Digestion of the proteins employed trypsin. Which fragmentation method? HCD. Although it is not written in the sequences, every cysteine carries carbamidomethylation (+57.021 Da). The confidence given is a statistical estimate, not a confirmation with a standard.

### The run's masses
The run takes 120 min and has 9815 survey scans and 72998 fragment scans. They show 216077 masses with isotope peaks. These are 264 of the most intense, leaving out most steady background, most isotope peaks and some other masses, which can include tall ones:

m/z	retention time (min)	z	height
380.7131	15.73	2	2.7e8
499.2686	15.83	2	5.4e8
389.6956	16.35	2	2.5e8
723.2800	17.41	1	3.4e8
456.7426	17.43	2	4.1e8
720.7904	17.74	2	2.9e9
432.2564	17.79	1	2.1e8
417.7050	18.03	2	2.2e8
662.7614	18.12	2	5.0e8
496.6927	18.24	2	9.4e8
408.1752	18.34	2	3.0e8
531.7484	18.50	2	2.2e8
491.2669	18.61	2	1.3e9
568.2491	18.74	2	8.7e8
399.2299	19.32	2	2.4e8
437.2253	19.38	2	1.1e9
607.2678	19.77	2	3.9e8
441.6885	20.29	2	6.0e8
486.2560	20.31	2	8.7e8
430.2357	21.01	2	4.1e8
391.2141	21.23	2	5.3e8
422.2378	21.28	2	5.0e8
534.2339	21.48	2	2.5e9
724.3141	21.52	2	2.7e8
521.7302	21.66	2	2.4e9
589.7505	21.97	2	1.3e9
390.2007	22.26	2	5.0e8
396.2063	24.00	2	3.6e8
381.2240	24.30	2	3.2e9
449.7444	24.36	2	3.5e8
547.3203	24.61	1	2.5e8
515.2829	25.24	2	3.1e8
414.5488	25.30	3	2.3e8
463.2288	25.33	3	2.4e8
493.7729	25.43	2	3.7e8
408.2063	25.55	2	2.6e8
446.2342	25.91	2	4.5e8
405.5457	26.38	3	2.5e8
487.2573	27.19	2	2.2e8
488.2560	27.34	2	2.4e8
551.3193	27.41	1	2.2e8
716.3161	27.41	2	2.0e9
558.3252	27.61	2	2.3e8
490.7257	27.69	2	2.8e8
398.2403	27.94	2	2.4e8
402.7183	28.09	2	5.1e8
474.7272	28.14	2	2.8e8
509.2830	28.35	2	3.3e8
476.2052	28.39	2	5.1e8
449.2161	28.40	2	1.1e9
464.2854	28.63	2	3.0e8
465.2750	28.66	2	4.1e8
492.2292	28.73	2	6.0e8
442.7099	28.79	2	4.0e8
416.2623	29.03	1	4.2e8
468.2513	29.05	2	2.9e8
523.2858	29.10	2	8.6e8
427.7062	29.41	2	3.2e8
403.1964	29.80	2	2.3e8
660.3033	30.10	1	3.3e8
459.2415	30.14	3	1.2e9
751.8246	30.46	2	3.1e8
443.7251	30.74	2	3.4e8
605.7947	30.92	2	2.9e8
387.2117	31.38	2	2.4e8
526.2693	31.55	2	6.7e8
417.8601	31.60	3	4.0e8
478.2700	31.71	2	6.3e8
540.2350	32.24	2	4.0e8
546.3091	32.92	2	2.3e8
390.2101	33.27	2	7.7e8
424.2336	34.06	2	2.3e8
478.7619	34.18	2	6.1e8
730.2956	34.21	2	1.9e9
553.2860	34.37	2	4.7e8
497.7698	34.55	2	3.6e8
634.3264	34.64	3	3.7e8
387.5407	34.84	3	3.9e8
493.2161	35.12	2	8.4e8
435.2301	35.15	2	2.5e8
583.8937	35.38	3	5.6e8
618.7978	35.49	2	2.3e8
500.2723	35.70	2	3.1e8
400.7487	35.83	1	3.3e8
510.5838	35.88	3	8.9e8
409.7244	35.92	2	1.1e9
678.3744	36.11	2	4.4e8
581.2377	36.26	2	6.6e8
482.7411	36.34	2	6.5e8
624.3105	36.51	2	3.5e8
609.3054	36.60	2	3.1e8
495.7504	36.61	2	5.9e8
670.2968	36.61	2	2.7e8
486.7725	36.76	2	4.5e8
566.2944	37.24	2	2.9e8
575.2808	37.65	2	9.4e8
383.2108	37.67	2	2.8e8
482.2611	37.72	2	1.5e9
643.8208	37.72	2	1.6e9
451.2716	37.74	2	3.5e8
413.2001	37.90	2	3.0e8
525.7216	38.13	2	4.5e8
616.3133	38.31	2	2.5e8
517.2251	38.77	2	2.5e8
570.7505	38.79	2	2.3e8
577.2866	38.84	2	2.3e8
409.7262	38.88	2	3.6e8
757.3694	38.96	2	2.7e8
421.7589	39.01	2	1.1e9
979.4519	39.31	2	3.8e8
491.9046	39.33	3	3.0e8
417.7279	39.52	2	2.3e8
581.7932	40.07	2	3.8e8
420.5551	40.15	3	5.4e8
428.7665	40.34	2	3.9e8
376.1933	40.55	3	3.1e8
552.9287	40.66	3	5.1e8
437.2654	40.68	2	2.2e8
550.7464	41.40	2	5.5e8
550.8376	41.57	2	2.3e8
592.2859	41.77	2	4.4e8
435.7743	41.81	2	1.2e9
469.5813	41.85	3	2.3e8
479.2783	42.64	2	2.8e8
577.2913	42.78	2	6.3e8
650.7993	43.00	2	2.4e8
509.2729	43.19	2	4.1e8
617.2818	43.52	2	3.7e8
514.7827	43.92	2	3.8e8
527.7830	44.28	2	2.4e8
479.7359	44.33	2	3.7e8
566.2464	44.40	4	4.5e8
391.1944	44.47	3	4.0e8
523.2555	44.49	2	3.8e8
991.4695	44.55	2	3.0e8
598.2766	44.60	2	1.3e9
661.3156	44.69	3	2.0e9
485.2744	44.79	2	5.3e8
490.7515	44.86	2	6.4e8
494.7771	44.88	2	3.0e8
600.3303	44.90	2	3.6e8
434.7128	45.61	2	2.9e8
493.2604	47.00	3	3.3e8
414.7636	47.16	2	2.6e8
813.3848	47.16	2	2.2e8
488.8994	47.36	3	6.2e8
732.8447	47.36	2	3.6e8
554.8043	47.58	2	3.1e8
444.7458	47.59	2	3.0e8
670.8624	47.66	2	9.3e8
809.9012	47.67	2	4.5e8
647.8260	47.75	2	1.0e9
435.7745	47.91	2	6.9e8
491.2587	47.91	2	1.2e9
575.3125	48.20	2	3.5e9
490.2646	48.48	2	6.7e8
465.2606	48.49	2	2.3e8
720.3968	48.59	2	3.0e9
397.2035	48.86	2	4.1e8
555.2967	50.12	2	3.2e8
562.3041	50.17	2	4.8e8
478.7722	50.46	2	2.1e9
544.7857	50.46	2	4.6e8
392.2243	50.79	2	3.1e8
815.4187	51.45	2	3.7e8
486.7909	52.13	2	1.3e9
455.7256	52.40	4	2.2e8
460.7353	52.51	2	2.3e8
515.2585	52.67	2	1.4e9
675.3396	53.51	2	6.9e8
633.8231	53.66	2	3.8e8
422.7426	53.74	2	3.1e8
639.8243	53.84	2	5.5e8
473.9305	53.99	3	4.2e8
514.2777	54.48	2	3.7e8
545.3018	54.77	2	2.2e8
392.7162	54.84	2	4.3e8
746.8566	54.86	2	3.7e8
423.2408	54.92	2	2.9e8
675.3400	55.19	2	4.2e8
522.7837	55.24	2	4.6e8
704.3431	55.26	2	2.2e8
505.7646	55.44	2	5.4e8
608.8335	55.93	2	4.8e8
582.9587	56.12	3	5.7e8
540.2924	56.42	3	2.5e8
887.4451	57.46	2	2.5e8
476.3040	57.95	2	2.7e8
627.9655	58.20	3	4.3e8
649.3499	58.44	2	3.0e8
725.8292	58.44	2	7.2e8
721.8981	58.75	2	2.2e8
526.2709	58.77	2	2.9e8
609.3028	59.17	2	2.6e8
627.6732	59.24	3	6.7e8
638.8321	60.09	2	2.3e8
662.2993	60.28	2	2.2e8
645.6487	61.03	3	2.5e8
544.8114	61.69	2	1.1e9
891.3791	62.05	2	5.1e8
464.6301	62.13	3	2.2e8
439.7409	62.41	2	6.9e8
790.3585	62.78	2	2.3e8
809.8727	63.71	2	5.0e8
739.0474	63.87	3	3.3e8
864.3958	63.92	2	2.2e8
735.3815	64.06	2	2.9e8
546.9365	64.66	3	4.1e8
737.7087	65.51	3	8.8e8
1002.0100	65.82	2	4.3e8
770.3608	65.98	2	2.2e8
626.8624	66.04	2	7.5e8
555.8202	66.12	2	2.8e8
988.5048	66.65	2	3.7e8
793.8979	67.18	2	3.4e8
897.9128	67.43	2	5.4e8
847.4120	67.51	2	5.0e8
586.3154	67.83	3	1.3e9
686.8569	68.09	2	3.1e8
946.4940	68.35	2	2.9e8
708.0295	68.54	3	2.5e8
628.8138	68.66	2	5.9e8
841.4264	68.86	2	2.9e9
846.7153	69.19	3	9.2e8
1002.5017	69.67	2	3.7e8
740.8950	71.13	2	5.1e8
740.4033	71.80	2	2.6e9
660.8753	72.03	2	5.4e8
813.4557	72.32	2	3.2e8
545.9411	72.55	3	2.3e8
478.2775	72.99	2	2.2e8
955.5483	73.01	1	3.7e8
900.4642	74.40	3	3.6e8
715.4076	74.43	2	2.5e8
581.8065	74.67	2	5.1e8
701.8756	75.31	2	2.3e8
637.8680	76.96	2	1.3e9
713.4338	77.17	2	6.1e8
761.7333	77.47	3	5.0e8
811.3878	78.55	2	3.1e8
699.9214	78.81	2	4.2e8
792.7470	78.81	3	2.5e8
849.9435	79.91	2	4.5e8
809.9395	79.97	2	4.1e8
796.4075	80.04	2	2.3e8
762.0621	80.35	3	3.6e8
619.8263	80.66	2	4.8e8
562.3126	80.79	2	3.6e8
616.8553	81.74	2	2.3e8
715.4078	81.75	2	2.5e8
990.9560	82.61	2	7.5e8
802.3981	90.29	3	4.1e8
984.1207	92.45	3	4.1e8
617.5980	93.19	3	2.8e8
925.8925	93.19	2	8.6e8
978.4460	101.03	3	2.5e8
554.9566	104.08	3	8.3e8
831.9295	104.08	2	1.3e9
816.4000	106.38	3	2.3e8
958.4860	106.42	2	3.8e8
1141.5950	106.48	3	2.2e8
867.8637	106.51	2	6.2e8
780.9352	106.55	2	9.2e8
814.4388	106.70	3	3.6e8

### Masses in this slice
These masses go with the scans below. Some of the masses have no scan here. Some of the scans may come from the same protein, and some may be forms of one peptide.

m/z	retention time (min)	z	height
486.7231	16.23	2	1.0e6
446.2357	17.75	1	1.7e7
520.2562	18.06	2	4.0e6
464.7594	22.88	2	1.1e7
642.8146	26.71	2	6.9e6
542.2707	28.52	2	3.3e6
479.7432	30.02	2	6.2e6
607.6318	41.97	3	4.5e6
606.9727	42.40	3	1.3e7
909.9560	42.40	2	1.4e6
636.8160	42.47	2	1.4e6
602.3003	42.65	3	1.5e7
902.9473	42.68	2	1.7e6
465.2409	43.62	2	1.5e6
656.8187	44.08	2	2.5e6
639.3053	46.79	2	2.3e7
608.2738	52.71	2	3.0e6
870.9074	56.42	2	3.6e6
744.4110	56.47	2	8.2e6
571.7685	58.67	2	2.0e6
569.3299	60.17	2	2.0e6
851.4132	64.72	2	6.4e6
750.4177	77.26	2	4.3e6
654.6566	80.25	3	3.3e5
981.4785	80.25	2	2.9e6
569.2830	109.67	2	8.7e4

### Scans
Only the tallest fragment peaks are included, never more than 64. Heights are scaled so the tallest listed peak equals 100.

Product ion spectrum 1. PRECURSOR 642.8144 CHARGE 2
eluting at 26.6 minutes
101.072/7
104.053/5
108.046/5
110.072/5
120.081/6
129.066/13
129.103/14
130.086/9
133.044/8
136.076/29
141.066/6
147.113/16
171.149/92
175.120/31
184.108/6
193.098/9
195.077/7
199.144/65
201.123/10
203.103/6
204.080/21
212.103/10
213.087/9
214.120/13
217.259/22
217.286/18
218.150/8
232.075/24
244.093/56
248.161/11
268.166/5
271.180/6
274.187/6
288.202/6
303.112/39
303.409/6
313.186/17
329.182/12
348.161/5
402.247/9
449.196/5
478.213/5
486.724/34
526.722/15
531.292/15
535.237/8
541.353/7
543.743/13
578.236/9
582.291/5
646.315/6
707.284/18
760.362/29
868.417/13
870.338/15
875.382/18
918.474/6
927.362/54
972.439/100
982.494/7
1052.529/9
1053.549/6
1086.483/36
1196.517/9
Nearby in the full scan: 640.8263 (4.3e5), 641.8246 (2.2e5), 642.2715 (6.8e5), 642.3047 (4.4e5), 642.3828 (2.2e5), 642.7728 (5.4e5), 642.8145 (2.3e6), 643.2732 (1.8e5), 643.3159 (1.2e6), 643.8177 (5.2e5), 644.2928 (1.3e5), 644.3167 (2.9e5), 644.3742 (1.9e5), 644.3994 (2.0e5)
Putative peptide: VVNPDNDENLR
Certainty: confident
Fragment annotation: a2 = 171.149, y1 = 175.120, internal NP-CO = 184.108, b2 = 199.144, internal NP = 212.103, internal PD = 213.087, internal VN = 214.120, internal EN = 244.093, y2-NH3 = 271.180, y2 = 288.202, b3 = 313.186, y3 = 402.247, y8-NH3^2+ = 478.213, y8^2+ = 486.724, y4 = 531.292, y9-NH3^2+ = 535.237, y9^2+ = 543.743, y5 = 646.315, y6 = 760.362, y7 = 875.382, y8 = 972.439, y9 = 1086.483

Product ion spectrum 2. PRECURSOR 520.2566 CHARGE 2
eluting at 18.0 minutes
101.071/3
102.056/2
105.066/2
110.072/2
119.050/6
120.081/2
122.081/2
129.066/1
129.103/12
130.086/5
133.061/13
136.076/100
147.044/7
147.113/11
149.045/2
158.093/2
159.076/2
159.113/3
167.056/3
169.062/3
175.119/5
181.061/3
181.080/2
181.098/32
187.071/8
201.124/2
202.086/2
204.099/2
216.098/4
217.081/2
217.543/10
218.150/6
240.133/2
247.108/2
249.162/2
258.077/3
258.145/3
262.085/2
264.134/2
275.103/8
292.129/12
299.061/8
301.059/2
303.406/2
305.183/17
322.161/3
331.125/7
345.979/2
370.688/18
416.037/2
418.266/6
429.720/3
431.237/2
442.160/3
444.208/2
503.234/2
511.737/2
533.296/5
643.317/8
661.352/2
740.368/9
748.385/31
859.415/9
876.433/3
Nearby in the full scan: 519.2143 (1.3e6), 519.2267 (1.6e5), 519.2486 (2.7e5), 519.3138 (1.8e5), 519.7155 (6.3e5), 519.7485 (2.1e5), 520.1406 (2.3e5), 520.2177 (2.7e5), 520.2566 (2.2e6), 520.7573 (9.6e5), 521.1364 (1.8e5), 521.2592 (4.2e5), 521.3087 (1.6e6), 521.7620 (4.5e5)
Putative peptide: YQSQDISAK
Certainty: confident
Fragment annotation: immonium Q = 101.071, y1-H2O = 129.103, y1-NH3 = 130.086, immonium Y = 136.076, y1 = 147.113, internal SA = 159.076, y2-NH3 = 201.124, internal QS = 216.098, y2 = 218.150, y5-H2O^2+ = 258.145, a2 = 264.134, b2-NH3 = 275.103, b2 = 292.129, y3 = 305.183, internal SQD = 331.125, y4 = 418.266, y8-H2O^2+ = 429.720, internal SQDI = 444.208, y5 = 533.296, y6 = 661.352, y7 = 748.385, y8-NH3 = 859.415, y8 = 876.433

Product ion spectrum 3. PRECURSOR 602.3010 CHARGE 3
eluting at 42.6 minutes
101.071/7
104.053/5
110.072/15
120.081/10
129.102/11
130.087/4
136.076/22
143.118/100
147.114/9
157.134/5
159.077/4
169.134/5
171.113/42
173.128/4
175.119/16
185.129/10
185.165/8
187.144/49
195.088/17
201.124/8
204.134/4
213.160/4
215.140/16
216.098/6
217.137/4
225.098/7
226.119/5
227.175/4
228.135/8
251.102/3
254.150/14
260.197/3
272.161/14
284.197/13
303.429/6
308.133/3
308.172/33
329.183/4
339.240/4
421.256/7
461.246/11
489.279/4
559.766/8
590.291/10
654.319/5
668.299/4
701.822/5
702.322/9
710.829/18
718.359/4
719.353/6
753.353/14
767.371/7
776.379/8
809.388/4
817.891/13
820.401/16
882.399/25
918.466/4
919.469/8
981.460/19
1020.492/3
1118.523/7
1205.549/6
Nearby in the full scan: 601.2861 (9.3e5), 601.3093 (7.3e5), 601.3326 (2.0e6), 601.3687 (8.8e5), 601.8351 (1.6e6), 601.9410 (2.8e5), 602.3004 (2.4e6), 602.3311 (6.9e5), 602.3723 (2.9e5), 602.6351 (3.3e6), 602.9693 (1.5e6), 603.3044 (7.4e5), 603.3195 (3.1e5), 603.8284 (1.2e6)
Putative peptide: GITINTSHVEYETANR
Certainty: confident
Fragment annotation: immonium H = 110.072, immonium Y = 136.076, a2 = 143.118, b2 = 171.113, y1 = 175.119, internal IT-CO = 187.144, internal IT = 215.140, internal NT = 216.098, internal SH = 225.098, internal IN = 228.135, b3-H2O = 254.150, b3 = 272.161, internal TIN = 329.183, y4 = 461.246, y9^2+ = 559.766, y5 = 590.291, y12-H2O^2+ = 701.822, y12-NH3^2+ = 702.322, y12^2+ = 710.829, y6 = 753.353, y13^2+ = 767.371, y14-NH3^2+ = 809.388, y14^2+ = 817.891, y7 = 882.399, y8 = 981.460, y9 = 1118.523, y10 = 1205.549

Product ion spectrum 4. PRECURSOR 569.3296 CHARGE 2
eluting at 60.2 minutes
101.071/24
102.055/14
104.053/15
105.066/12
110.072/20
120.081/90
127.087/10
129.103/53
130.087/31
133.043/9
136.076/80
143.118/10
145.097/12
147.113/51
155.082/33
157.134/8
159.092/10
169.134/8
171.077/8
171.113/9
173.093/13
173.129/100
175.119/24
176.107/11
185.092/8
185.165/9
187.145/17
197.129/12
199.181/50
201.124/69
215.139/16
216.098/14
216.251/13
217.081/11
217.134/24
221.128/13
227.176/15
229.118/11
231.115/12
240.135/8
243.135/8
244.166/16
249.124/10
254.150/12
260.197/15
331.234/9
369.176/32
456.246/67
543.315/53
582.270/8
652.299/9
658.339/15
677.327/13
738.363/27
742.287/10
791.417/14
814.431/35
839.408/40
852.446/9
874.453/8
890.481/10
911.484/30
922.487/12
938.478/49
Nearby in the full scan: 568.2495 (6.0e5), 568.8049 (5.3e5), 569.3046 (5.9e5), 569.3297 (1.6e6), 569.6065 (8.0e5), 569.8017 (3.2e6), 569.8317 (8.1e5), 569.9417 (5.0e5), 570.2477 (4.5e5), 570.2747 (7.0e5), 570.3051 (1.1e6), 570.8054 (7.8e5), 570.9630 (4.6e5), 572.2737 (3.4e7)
Putative peptide: LLPGVDPDALK
Certainty: confident
Fragment annotation: y1-H2O = 129.103, y1-NH3 = 130.087, y1 = 147.113, a2 = 199.181, b2 = 227.176, internal PGV = 254.150, y2 = 260.197, y3 = 331.234, internal PGVD = 369.176, y9^2+ = 456.246, y5 = 543.315, y6 = 658.339, y8 = 814.431, y9 = 911.484

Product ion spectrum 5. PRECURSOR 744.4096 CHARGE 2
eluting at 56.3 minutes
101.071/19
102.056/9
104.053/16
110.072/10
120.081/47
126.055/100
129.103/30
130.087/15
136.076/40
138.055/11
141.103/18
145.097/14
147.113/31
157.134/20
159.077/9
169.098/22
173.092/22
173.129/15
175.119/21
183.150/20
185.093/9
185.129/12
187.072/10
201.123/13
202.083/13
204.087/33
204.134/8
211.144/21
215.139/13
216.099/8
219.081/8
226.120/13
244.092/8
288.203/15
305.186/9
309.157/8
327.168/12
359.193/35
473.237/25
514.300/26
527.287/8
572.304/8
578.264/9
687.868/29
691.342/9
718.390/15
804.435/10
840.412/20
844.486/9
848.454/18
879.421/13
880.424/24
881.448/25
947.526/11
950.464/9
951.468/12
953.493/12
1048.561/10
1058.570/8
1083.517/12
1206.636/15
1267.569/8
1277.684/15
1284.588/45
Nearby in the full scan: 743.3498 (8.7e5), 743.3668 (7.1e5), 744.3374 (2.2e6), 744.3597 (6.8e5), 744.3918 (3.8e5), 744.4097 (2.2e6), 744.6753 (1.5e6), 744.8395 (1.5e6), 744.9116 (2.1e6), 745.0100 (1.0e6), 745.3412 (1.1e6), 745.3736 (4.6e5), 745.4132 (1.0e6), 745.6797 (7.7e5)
Putative peptide: IPAGTTVYLVNPDK
Certainty: confident
Fragment annotation: y1-H2O = 129.103, y1-NH3 = 130.087, immonium Y = 136.076, y1 = 147.113, a2 = 183.150, b2 = 211.144, internal PAG = 226.120, internal PAGT = 327.168, y3 = 359.193, y4 = 473.237, internal PAGTTV = 527.287, y5 = 572.304, y13^2+ = 687.868, y7 = 848.454, y8 = 947.526, y9 = 1048.561, y11 = 1206.636, y12 = 1277.684

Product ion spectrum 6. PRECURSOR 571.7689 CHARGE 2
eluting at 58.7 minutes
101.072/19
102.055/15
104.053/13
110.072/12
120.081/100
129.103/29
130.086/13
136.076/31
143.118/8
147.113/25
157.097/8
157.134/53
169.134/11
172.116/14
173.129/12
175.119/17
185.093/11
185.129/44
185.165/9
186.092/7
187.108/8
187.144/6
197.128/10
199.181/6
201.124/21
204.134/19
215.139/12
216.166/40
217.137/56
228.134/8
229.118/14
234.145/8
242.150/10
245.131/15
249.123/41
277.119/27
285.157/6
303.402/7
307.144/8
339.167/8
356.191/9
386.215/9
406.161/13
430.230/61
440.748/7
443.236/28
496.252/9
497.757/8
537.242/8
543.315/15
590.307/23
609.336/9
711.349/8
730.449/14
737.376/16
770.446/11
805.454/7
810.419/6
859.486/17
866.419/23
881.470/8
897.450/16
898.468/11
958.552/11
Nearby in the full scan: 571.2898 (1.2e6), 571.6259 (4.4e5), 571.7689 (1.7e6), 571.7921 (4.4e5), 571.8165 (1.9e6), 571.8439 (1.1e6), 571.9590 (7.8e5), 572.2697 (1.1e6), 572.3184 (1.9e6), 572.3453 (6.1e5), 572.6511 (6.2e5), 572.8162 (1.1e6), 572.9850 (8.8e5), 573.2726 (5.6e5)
Putative peptide: FEEFFGPGGR
Certainty: confident
Fragment annotation: immonium E = 102.055, immonium F = 120.081, y1 = 175.119, a2 = 249.123, b2 = 277.119, y4 = 386.215, b3 = 406.161, y5 = 443.236, y6 = 590.307, y7 = 737.376, y8 = 866.419

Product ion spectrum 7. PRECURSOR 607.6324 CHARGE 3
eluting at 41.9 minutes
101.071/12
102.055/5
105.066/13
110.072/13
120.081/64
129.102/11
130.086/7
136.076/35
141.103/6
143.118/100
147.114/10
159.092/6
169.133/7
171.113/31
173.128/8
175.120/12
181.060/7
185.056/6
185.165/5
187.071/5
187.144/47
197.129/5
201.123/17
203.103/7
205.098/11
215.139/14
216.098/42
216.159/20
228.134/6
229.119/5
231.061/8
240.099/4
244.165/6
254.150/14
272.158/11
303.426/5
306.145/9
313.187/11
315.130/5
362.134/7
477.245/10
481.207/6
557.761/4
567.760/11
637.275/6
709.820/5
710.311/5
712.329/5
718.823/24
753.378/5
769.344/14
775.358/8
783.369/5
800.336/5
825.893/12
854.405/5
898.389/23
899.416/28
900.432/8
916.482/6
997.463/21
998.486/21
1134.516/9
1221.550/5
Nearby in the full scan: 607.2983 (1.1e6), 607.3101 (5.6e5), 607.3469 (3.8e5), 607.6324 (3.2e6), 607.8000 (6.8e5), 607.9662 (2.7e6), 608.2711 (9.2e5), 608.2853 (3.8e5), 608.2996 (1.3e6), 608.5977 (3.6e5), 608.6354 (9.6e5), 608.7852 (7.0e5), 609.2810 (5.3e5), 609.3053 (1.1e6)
Putative peptide: no confident match

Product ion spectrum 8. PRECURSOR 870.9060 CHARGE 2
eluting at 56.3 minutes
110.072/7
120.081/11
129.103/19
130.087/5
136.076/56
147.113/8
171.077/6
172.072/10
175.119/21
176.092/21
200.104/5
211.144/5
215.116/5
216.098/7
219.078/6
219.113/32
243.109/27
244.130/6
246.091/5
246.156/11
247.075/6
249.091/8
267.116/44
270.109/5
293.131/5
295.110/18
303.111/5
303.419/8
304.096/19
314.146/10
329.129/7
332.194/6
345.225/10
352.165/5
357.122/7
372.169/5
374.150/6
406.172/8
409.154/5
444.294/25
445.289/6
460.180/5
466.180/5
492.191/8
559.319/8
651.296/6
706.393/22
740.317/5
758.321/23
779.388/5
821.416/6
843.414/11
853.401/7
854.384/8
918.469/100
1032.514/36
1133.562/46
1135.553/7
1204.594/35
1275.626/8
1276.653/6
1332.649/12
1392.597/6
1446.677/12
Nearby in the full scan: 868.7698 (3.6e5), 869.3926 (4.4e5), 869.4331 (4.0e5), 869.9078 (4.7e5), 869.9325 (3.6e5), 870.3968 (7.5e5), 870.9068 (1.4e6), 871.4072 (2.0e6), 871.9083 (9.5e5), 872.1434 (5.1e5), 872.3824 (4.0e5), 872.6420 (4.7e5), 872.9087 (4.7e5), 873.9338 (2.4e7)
Putative peptide: YMNGAATNPDFDVVAR
Certainty: confident
Fragment annotation: immonium F = 120.081, immonium Y = 136.076, internal NG = 172.072, y1 = 175.119, internal GAA = 200.104, internal TN = 216.098, internal NGA = 243.109, internal AAT = 244.130, internal MN = 246.091, y2 = 246.156, a2 = 267.116, b2 = 295.110, internal MNG = 303.111, internal NGAA = 314.146, y3 = 345.225, internal MNGA = 374.150, b3 = 409.154, y4 = 444.294, b4 = 466.180, y5 = 559.319, y6 = 706.393, y7 = 821.416, y8 = 918.469, y9 = 1032.514, y10 = 1133.562, y11 = 1204.594, y12 = 1275.626, y13 = 1332.649

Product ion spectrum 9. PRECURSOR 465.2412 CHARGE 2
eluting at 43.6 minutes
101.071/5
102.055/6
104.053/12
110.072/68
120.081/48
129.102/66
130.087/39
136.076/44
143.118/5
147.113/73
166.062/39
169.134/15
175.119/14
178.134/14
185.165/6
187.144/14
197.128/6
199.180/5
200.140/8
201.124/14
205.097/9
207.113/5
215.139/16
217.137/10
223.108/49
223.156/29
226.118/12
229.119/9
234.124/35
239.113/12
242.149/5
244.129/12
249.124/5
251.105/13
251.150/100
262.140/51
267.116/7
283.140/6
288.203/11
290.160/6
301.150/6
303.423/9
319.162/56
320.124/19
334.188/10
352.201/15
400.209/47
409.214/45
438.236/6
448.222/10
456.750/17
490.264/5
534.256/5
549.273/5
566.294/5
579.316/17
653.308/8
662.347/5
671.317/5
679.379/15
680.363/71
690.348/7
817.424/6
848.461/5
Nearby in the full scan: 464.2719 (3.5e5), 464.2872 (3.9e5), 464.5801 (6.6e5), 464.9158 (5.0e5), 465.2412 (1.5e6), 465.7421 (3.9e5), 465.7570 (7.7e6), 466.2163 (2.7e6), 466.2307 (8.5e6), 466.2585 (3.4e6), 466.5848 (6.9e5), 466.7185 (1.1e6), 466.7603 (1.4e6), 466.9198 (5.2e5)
Putative peptide: SYLQGFSK
Certainty: confident
Fragment annotation: immonium Q = 101.071, immonium F = 120.081, y1-H2O = 129.102, y1-NH3 = 130.087, immonium Y = 136.076, y1 = 147.113, a2 = 223.108, b2 = 251.105, y4 = 438.236, b5 = 549.273, y5 = 566.294, y6-NH3 = 662.347, y6 = 679.379

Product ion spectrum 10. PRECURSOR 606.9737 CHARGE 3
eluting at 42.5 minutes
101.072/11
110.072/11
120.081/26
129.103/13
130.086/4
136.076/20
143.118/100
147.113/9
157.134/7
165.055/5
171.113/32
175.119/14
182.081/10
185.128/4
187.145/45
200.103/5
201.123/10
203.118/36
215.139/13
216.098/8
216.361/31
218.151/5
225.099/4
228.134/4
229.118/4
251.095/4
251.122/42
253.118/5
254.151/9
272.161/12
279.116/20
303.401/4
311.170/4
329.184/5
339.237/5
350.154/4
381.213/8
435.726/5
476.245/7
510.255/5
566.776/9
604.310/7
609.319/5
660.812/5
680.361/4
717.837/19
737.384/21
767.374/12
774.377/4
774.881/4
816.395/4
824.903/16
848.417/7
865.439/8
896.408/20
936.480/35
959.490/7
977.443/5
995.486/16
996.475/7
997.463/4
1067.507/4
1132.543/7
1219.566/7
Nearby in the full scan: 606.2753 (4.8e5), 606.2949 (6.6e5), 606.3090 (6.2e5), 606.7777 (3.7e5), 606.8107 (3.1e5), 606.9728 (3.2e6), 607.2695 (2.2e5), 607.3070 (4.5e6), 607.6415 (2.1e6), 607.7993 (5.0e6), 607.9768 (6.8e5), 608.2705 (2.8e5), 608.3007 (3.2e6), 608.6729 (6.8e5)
Compared with scan 3, the neutral mass is about 14.02 Da heavier. Shared peaks include scan 3's b2, b3 and y1. Shifted by that mass: that scan's y5 to 604.310, y6 to 767.374, y7 to 896.408, y8 to 995.486, y9 to 1132.543.
Putative peptide: GITINTSHVEYE(+14.02)TANR
Certainty: probable
Fragment annotation: immonium H = 110.072, immonium Y = 136.076, a2 = 143.118, b2 = 171.113, y1 = 175.119, internal IT-CO = 187.145, internal VE-CO = 201.123, internal IT = 215.139, internal NT = 216.098, internal SH = 225.099, internal IN = 228.134, internal VE = 229.118, b3-H2O = 254.151, b3 = 272.161, internal TIN-H2O = 311.170, internal TIN = 329.184, y9^2+ = 566.776, y5 = 604.310, y11^2+ = 660.812, y12^2+ = 717.837, y6 = 767.374, y13^2+ = 774.377, y13^2+ isotope = 774.881, y14-NH3^2+ = 816.395, y14^2+ = 824.903, y7 = 896.408, y8 = 995.486, y9 = 1132.543, y10 = 1219.566

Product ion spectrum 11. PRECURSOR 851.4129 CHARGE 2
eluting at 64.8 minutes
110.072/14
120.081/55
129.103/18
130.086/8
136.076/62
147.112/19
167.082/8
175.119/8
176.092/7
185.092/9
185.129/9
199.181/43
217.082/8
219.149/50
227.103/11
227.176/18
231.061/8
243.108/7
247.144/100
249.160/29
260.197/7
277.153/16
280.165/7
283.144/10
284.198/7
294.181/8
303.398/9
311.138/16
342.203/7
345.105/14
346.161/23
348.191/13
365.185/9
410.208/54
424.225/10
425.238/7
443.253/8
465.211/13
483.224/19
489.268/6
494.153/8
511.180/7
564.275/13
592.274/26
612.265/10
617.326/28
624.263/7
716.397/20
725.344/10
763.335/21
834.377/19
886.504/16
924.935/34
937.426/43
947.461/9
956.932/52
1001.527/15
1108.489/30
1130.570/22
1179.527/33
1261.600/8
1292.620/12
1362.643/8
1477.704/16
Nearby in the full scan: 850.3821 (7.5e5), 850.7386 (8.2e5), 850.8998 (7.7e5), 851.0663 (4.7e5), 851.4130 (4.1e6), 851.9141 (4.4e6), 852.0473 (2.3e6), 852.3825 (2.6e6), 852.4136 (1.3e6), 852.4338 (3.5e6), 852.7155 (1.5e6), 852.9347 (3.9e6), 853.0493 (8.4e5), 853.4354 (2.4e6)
Putative peptide: VFYLAGNPDIEHPET
Certainty: confident
Fragment annotation: immonium H = 110.072, immonium F = 120.081, immonium Y = 136.076, internal LA = 185.129, a2 = 219.149, internal PE = 227.103, internal AGN = 243.108, b2 = 247.144, internal YL-CO = 249.160, internal YL = 277.153, internal FY-CO = 283.144, internal FY = 311.138, y3 = 346.161, internal YLA = 348.191, b3 = 410.208, internal FYL = 424.225, y4-H2O = 465.211, y4 = 483.224, internal PDIEH = 592.274, y5 = 612.265, y6 = 725.344, y8 = 937.426, y10 = 1108.489, y11 = 1179.527, y12 = 1292.620

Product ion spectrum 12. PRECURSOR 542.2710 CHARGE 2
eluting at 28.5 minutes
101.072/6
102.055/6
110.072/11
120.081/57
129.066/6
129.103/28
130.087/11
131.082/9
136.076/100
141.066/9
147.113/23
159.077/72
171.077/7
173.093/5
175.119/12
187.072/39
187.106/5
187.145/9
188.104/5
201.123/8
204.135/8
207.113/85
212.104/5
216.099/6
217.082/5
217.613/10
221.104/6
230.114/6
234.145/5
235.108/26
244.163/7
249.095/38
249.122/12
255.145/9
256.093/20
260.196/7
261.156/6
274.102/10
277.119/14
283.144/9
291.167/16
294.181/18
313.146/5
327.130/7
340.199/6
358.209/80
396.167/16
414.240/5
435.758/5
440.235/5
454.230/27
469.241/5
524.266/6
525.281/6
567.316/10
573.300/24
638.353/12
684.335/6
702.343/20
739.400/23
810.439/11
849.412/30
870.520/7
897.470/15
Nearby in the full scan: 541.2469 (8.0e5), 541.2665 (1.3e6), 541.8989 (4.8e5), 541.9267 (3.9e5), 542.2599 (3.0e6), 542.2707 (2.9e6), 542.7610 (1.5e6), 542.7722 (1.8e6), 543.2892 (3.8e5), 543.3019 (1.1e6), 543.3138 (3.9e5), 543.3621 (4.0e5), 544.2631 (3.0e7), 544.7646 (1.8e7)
Putative peptide: DASATAIYGSK
Certainty: confident
Fragment annotation: y1-H2O = 129.103, y1-NH3 = 130.087, immonium Y = 136.076, y1 = 147.113, a2 = 159.077, b2 = 187.072, internal ASA-H2O = 212.104, internal ASA = 230.114, y2 = 234.145, b3-H2O = 256.093, b3 = 274.102, y3 = 291.167, b4-H2O = 327.130, y9-H2O^2+ = 440.235, y4 = 454.230, y5 = 567.316, y6 = 638.353, y7 = 739.400, y8 = 810.439, y9 = 897.470

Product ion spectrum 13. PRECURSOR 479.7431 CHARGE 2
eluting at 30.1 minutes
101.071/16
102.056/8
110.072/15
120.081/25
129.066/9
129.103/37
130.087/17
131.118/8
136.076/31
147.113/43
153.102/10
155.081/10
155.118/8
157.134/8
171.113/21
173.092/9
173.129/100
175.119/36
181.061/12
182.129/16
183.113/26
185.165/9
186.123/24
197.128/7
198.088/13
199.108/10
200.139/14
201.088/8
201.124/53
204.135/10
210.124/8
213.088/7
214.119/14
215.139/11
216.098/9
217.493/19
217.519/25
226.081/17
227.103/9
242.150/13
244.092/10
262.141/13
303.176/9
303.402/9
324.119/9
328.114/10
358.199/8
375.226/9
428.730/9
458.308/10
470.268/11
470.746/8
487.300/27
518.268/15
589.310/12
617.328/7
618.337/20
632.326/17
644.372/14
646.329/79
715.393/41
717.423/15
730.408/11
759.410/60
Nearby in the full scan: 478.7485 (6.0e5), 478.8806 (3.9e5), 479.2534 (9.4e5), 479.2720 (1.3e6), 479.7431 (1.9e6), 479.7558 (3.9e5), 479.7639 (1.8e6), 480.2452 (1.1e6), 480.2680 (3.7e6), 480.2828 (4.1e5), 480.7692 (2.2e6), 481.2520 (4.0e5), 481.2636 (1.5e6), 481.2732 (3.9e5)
Putative peptide: QDPMALQR
Certainty: confident
Fragment annotation: a1 = 101.071, y1 = 175.119, a2 = 216.098, b2-H2O = 226.081, b2 = 244.092, y2 = 303.176, b3-NH3 = 324.119, y6^2+ = 358.199, y4-NH3 = 470.268, y4 = 487.300, y5 = 618.337, y6 = 715.393

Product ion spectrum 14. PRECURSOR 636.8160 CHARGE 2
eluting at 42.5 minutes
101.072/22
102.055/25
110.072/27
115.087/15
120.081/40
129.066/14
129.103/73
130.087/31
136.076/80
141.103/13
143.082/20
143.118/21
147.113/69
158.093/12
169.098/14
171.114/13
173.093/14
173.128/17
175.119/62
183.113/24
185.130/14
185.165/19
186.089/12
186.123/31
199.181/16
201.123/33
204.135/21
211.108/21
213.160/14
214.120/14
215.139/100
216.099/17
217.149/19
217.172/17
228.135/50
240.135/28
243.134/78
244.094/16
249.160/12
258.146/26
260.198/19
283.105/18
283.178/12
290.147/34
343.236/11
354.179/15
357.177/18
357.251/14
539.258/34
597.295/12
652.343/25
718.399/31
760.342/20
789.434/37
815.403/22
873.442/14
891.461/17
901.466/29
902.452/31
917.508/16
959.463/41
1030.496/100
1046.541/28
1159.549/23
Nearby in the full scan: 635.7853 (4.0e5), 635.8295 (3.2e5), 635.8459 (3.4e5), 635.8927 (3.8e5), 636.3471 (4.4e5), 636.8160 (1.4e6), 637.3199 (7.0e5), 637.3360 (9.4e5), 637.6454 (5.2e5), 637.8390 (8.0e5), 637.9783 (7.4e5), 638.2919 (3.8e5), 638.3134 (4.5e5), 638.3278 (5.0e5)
Putative peptide: IEAGSYIYNSR
Certainty: confident
Fragment annotation: immonium E = 102.055, immonium Y = 136.076, y1-NH3 = 158.093, y1 = 175.119, a2 = 215.139, internal AGS = 216.099, b2 = 243.134, y4 = 539.258, y5 = 652.343, y6 = 815.403, y7 = 902.452, y8 = 959.463, y9 = 1030.496, y10 = 1159.549

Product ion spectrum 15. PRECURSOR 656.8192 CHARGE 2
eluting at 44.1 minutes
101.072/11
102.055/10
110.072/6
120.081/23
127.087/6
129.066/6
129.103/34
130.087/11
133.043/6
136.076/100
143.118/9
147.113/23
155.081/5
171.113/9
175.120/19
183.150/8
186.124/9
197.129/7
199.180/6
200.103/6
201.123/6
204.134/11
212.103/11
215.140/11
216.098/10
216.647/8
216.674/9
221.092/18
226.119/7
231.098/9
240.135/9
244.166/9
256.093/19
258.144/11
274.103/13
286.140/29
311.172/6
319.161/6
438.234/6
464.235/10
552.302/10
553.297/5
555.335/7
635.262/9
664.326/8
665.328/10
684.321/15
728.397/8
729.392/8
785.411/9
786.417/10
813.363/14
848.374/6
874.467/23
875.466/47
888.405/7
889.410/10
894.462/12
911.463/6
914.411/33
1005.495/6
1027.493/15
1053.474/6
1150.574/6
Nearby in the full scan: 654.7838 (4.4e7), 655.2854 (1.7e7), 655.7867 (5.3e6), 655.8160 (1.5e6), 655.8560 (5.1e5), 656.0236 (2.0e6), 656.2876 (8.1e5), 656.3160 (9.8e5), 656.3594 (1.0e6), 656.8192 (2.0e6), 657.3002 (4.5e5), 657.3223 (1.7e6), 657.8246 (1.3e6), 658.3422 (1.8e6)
Putative peptide: GDILTEGYSTEK
Certainty: confident
Fragment annotation: immonium E = 102.055, y1-H2O = 129.103, y1-NH3 = 130.087, immonium Y = 136.076, y1 = 147.113, a3 = 258.144, b3 = 286.140, y4 = 464.235, y6 = 684.321, y7 = 813.363, y8 = 914.411, y9 = 1027.493

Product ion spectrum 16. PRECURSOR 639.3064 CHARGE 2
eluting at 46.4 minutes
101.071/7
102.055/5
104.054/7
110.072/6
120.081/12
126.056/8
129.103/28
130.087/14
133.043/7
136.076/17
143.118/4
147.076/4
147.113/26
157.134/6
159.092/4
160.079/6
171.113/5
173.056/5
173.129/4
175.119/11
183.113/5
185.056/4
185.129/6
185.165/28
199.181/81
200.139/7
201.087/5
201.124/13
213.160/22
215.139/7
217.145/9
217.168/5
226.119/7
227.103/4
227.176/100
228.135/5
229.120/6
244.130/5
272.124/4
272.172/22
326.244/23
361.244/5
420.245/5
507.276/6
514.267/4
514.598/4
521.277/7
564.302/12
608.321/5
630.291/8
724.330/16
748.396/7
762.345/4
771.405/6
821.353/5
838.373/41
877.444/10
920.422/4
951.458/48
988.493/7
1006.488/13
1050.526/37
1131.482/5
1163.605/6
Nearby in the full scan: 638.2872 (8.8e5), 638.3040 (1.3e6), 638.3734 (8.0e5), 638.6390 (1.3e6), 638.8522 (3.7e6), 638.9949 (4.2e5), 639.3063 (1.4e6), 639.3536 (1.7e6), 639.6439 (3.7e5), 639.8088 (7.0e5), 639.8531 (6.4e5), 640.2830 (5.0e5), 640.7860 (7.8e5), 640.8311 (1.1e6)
Putative peptide: N(+0.98)GVEENICTLK
Certainty: probable
Fragment annotation: immonium E = 102.055, y1-H2O = 129.103, y1-NH3 = 130.087, immonium C(cam) = 133.043, y1 = 147.113, b2 = 173.056, a3 = 244.130, b3 = 272.124, y3 = 361.244, y4 = 521.277, y6 = 748.396, y7 = 877.444, y8 = 1006.488

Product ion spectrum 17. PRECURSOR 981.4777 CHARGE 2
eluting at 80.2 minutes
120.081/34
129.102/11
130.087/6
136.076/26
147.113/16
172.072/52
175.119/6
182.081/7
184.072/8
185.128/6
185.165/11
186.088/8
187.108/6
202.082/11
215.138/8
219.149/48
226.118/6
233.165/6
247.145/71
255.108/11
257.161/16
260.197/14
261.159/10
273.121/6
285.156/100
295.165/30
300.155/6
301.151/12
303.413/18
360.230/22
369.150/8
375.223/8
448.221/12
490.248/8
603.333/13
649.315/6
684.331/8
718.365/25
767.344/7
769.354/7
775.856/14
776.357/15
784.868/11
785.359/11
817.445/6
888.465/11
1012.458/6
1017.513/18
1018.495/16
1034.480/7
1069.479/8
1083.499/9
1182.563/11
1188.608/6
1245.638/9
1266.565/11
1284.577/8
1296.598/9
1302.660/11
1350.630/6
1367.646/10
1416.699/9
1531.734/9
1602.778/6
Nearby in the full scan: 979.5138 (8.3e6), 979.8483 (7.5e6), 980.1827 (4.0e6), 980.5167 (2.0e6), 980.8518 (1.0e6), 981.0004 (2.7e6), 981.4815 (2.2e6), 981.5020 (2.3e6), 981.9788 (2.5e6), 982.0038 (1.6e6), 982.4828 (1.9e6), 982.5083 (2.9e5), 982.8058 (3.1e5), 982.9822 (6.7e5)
Putative peptide: NGIYSPHWNLNANSVIY
Certainty: confident
Fragment annotation: immonium Y = 136.076, b2 = 172.072, y1 = 182.081, internal ANS-H2O = 255.108, a3 = 257.161, internal ANS = 273.121, b3 = 285.156, y2 = 295.165, internal NSV = 301.151, b4 = 448.221, y6-NH3 = 649.315, b12^2+ = 684.331, b7 = 769.354, b14-H2O^2+ = 775.856, b14-NH3^2+ = 776.357, b14^2+ = 784.868, b9 = 1069.479, b10 = 1182.563, b11 = 1296.598, b12-NH3 = 1350.630, b12 = 1367.646

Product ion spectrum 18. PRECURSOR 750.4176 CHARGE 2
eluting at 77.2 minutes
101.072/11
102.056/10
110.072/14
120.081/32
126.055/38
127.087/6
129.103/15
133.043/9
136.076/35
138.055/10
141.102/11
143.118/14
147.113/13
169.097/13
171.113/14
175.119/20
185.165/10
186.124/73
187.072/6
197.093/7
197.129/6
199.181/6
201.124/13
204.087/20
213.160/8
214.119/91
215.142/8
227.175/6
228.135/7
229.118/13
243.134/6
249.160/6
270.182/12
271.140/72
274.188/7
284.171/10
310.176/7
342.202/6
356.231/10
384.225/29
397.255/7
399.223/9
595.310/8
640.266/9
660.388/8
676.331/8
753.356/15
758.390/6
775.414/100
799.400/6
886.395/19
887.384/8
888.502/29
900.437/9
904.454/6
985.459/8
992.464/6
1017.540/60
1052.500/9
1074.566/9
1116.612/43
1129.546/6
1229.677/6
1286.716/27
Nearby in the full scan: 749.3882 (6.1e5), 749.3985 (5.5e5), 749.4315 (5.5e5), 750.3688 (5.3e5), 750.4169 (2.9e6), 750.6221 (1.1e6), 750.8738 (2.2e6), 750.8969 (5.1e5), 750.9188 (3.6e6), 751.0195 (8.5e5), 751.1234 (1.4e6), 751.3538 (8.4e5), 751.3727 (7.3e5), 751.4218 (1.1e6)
Putative peptide: NVGLIEVPMGTTLR
Certainty: likely
Fragment annotation: immonium E = 102.056, internal GL-CO = 143.118, internal GL = 171.113, y1 = 175.119, a2 = 186.124, b2-NH3 = 197.093, internal VP = 197.129, internal LI-CO = 199.181, internal EV-CO = 201.124, b2 = 214.119, internal LI = 227.175, internal EV = 229.118, internal IE = 243.134, internal VGL = 270.182, b3 = 271.140, internal IEV = 342.202, a4 = 356.231, b4 = 384.225, y7-NH3 = 758.390, y7 = 775.414, y10 = 1116.612, y12 = 1286.716

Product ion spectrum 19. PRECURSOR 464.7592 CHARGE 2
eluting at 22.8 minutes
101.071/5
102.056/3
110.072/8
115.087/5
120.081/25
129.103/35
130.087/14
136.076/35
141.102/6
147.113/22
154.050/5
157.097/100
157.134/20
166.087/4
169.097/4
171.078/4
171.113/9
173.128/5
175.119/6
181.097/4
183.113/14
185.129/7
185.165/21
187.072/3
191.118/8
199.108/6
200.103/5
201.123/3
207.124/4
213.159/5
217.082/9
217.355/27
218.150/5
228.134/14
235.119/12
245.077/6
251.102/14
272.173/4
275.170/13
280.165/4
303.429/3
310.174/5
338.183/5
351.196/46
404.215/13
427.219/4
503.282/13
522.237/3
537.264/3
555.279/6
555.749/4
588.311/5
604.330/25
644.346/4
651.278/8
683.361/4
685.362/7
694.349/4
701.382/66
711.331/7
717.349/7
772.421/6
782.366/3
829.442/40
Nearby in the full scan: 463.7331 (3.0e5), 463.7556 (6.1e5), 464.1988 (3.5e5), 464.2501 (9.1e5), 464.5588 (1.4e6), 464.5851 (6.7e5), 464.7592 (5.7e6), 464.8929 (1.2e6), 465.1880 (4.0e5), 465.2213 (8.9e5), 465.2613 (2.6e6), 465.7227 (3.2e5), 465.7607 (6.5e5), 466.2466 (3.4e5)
Putative peptide: VGAPTVEGAK
Certainty: confident
Fragment annotation: immonium E = 102.056, a2 = 129.103, y1-NH3 = 130.087, internal AP-CO = 141.102, y1 = 147.113, b2 = 157.097, internal AP = 169.097, internal PT-CO = 171.113, internal PT-H2O = 181.097, internal EG = 187.072, internal PT = 199.108, y2-NH3 = 201.123, y2 = 218.150, b3 = 228.134, y3 = 275.170, y7^2+ = 351.196, y4 = 404.215, internal PTVE = 427.219, y5 = 503.282, internal PTVEGA = 555.279, y6 = 604.330, y7 = 701.382, y8 = 772.421, y9 = 829.442

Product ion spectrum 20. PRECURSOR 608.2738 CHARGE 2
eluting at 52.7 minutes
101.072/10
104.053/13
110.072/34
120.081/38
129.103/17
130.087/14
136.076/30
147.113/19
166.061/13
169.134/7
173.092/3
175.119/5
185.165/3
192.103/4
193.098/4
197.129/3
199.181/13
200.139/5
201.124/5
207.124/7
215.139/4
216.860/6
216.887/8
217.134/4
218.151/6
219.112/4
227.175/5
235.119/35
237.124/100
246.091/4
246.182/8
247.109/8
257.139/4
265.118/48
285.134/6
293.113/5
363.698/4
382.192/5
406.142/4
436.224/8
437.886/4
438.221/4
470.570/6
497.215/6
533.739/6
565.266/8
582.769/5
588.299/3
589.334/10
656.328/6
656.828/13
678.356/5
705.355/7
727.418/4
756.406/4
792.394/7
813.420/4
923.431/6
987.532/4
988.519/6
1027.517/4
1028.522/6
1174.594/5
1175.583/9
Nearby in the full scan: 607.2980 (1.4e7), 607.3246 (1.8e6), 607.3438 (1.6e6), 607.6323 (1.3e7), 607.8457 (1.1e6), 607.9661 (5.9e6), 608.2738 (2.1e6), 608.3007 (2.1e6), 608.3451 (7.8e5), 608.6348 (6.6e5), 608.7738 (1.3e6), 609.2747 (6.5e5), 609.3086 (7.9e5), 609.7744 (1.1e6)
Putative peptide: EYMNIEAM(+15.99)AK
Certainty: confident
Fragment annotation: immonium M = 104.053, y1-H2O = 129.103, y1-NH3 = 130.087, immonium Y = 136.076, y1 = 147.113, y2-H2O = 200.139, y2-NH3 = 201.124, y2 = 218.151, a2 = 265.118, b2 = 293.113, b3-H2O = 406.142, y4 = 436.224, y5 = 565.266, y6 = 678.356, y7 = 792.394, y8 = 923.431
Likely co-fragmented peptide: TYFPHFDVSHGSAQVK, charge 3, m/z 607.30; its peaks: y2 = 246.182, y6 = 589.334, y8 = 813.420, y10 = 1027.517, y11 = 1174.594

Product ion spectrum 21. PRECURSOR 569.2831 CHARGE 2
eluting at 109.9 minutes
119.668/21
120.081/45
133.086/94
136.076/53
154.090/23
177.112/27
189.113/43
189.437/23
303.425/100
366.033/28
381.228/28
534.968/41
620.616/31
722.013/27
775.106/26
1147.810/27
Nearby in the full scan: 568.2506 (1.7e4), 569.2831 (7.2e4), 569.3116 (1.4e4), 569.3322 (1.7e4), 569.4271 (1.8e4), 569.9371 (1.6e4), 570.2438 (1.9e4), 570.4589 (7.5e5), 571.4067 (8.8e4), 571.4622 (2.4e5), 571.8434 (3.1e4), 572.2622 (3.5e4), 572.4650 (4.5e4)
Putative peptide: unassigned

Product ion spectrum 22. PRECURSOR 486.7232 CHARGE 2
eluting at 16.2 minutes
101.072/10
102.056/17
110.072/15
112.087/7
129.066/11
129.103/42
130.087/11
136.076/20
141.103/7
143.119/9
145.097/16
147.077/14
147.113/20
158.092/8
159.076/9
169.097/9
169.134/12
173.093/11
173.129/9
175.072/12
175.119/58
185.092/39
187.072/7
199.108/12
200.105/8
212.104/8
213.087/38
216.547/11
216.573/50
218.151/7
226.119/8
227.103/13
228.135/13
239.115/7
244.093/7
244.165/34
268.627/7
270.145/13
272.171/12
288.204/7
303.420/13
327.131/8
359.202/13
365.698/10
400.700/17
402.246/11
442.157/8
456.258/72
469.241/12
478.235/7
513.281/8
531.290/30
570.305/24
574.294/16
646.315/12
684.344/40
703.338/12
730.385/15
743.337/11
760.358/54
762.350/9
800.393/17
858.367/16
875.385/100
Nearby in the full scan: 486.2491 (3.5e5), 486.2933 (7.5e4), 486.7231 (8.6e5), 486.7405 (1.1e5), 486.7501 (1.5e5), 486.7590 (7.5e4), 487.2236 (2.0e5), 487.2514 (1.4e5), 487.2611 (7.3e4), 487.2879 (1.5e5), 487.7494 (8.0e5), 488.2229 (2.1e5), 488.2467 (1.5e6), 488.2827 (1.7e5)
Against scan 1, this peptide measures about 312.18 Da lighter. Shared peaks include that scan's y1, y2, y3, y4, y5, y6 and y7.
Putative peptide: PDNDENLR
Certainty: confident
Fragment annotation: immonium E = 102.056, immonium R-NH3 = 112.087, y1-NH3 = 158.092, y1 = 175.119, a2 = 185.092, b2 = 213.087, y2 = 288.204, b3 = 327.131, y3 = 402.246, b4 = 442.157, y4-H2O = 513.281, y4 = 531.290, y5 = 646.315, y6-NH3 = 743.337, y6 = 760.358, y7-NH3 = 858.367, y7 = 875.385

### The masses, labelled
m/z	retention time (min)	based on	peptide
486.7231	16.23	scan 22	PDNDENLR
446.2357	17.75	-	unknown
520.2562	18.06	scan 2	YQSQDISAK
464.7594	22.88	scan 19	VGAPTVEGAK
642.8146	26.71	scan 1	VVNPDNDENLR
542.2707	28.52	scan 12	DASATAIYGSK
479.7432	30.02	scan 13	QDPMALQR
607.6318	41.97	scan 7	unknown
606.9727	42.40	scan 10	GITINTSHVEYE(+14.02)TANR
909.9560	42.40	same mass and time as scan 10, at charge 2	GITINTSHVEYE(+14.02)TANR
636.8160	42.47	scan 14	IEAGSYIYNSR
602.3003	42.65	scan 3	GITINTSHVEYETANR
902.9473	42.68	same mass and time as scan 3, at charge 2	GITINTSHVEYETANR
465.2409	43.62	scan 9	SYLQGFSK
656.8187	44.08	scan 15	GDILTEGYSTEK
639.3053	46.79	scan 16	N(+0.98)GVEENICTLK
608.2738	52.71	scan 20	EYMNIEAM(+15.99)AK
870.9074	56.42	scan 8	YMNGAATNPDFDVVAR
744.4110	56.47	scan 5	IPAGTTVYLVNPDK
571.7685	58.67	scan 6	FEEFFGPGGR
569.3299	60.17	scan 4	LLPGVDPDALK
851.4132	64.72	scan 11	VFYLAGNPDIEHPET
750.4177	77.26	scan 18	NVGLIEVPMGTTLR (uncertain)
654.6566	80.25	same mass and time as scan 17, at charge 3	NGIYSPHWNLNANSVIY
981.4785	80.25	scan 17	NGIYSPHWNLNANSVIY
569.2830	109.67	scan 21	unknown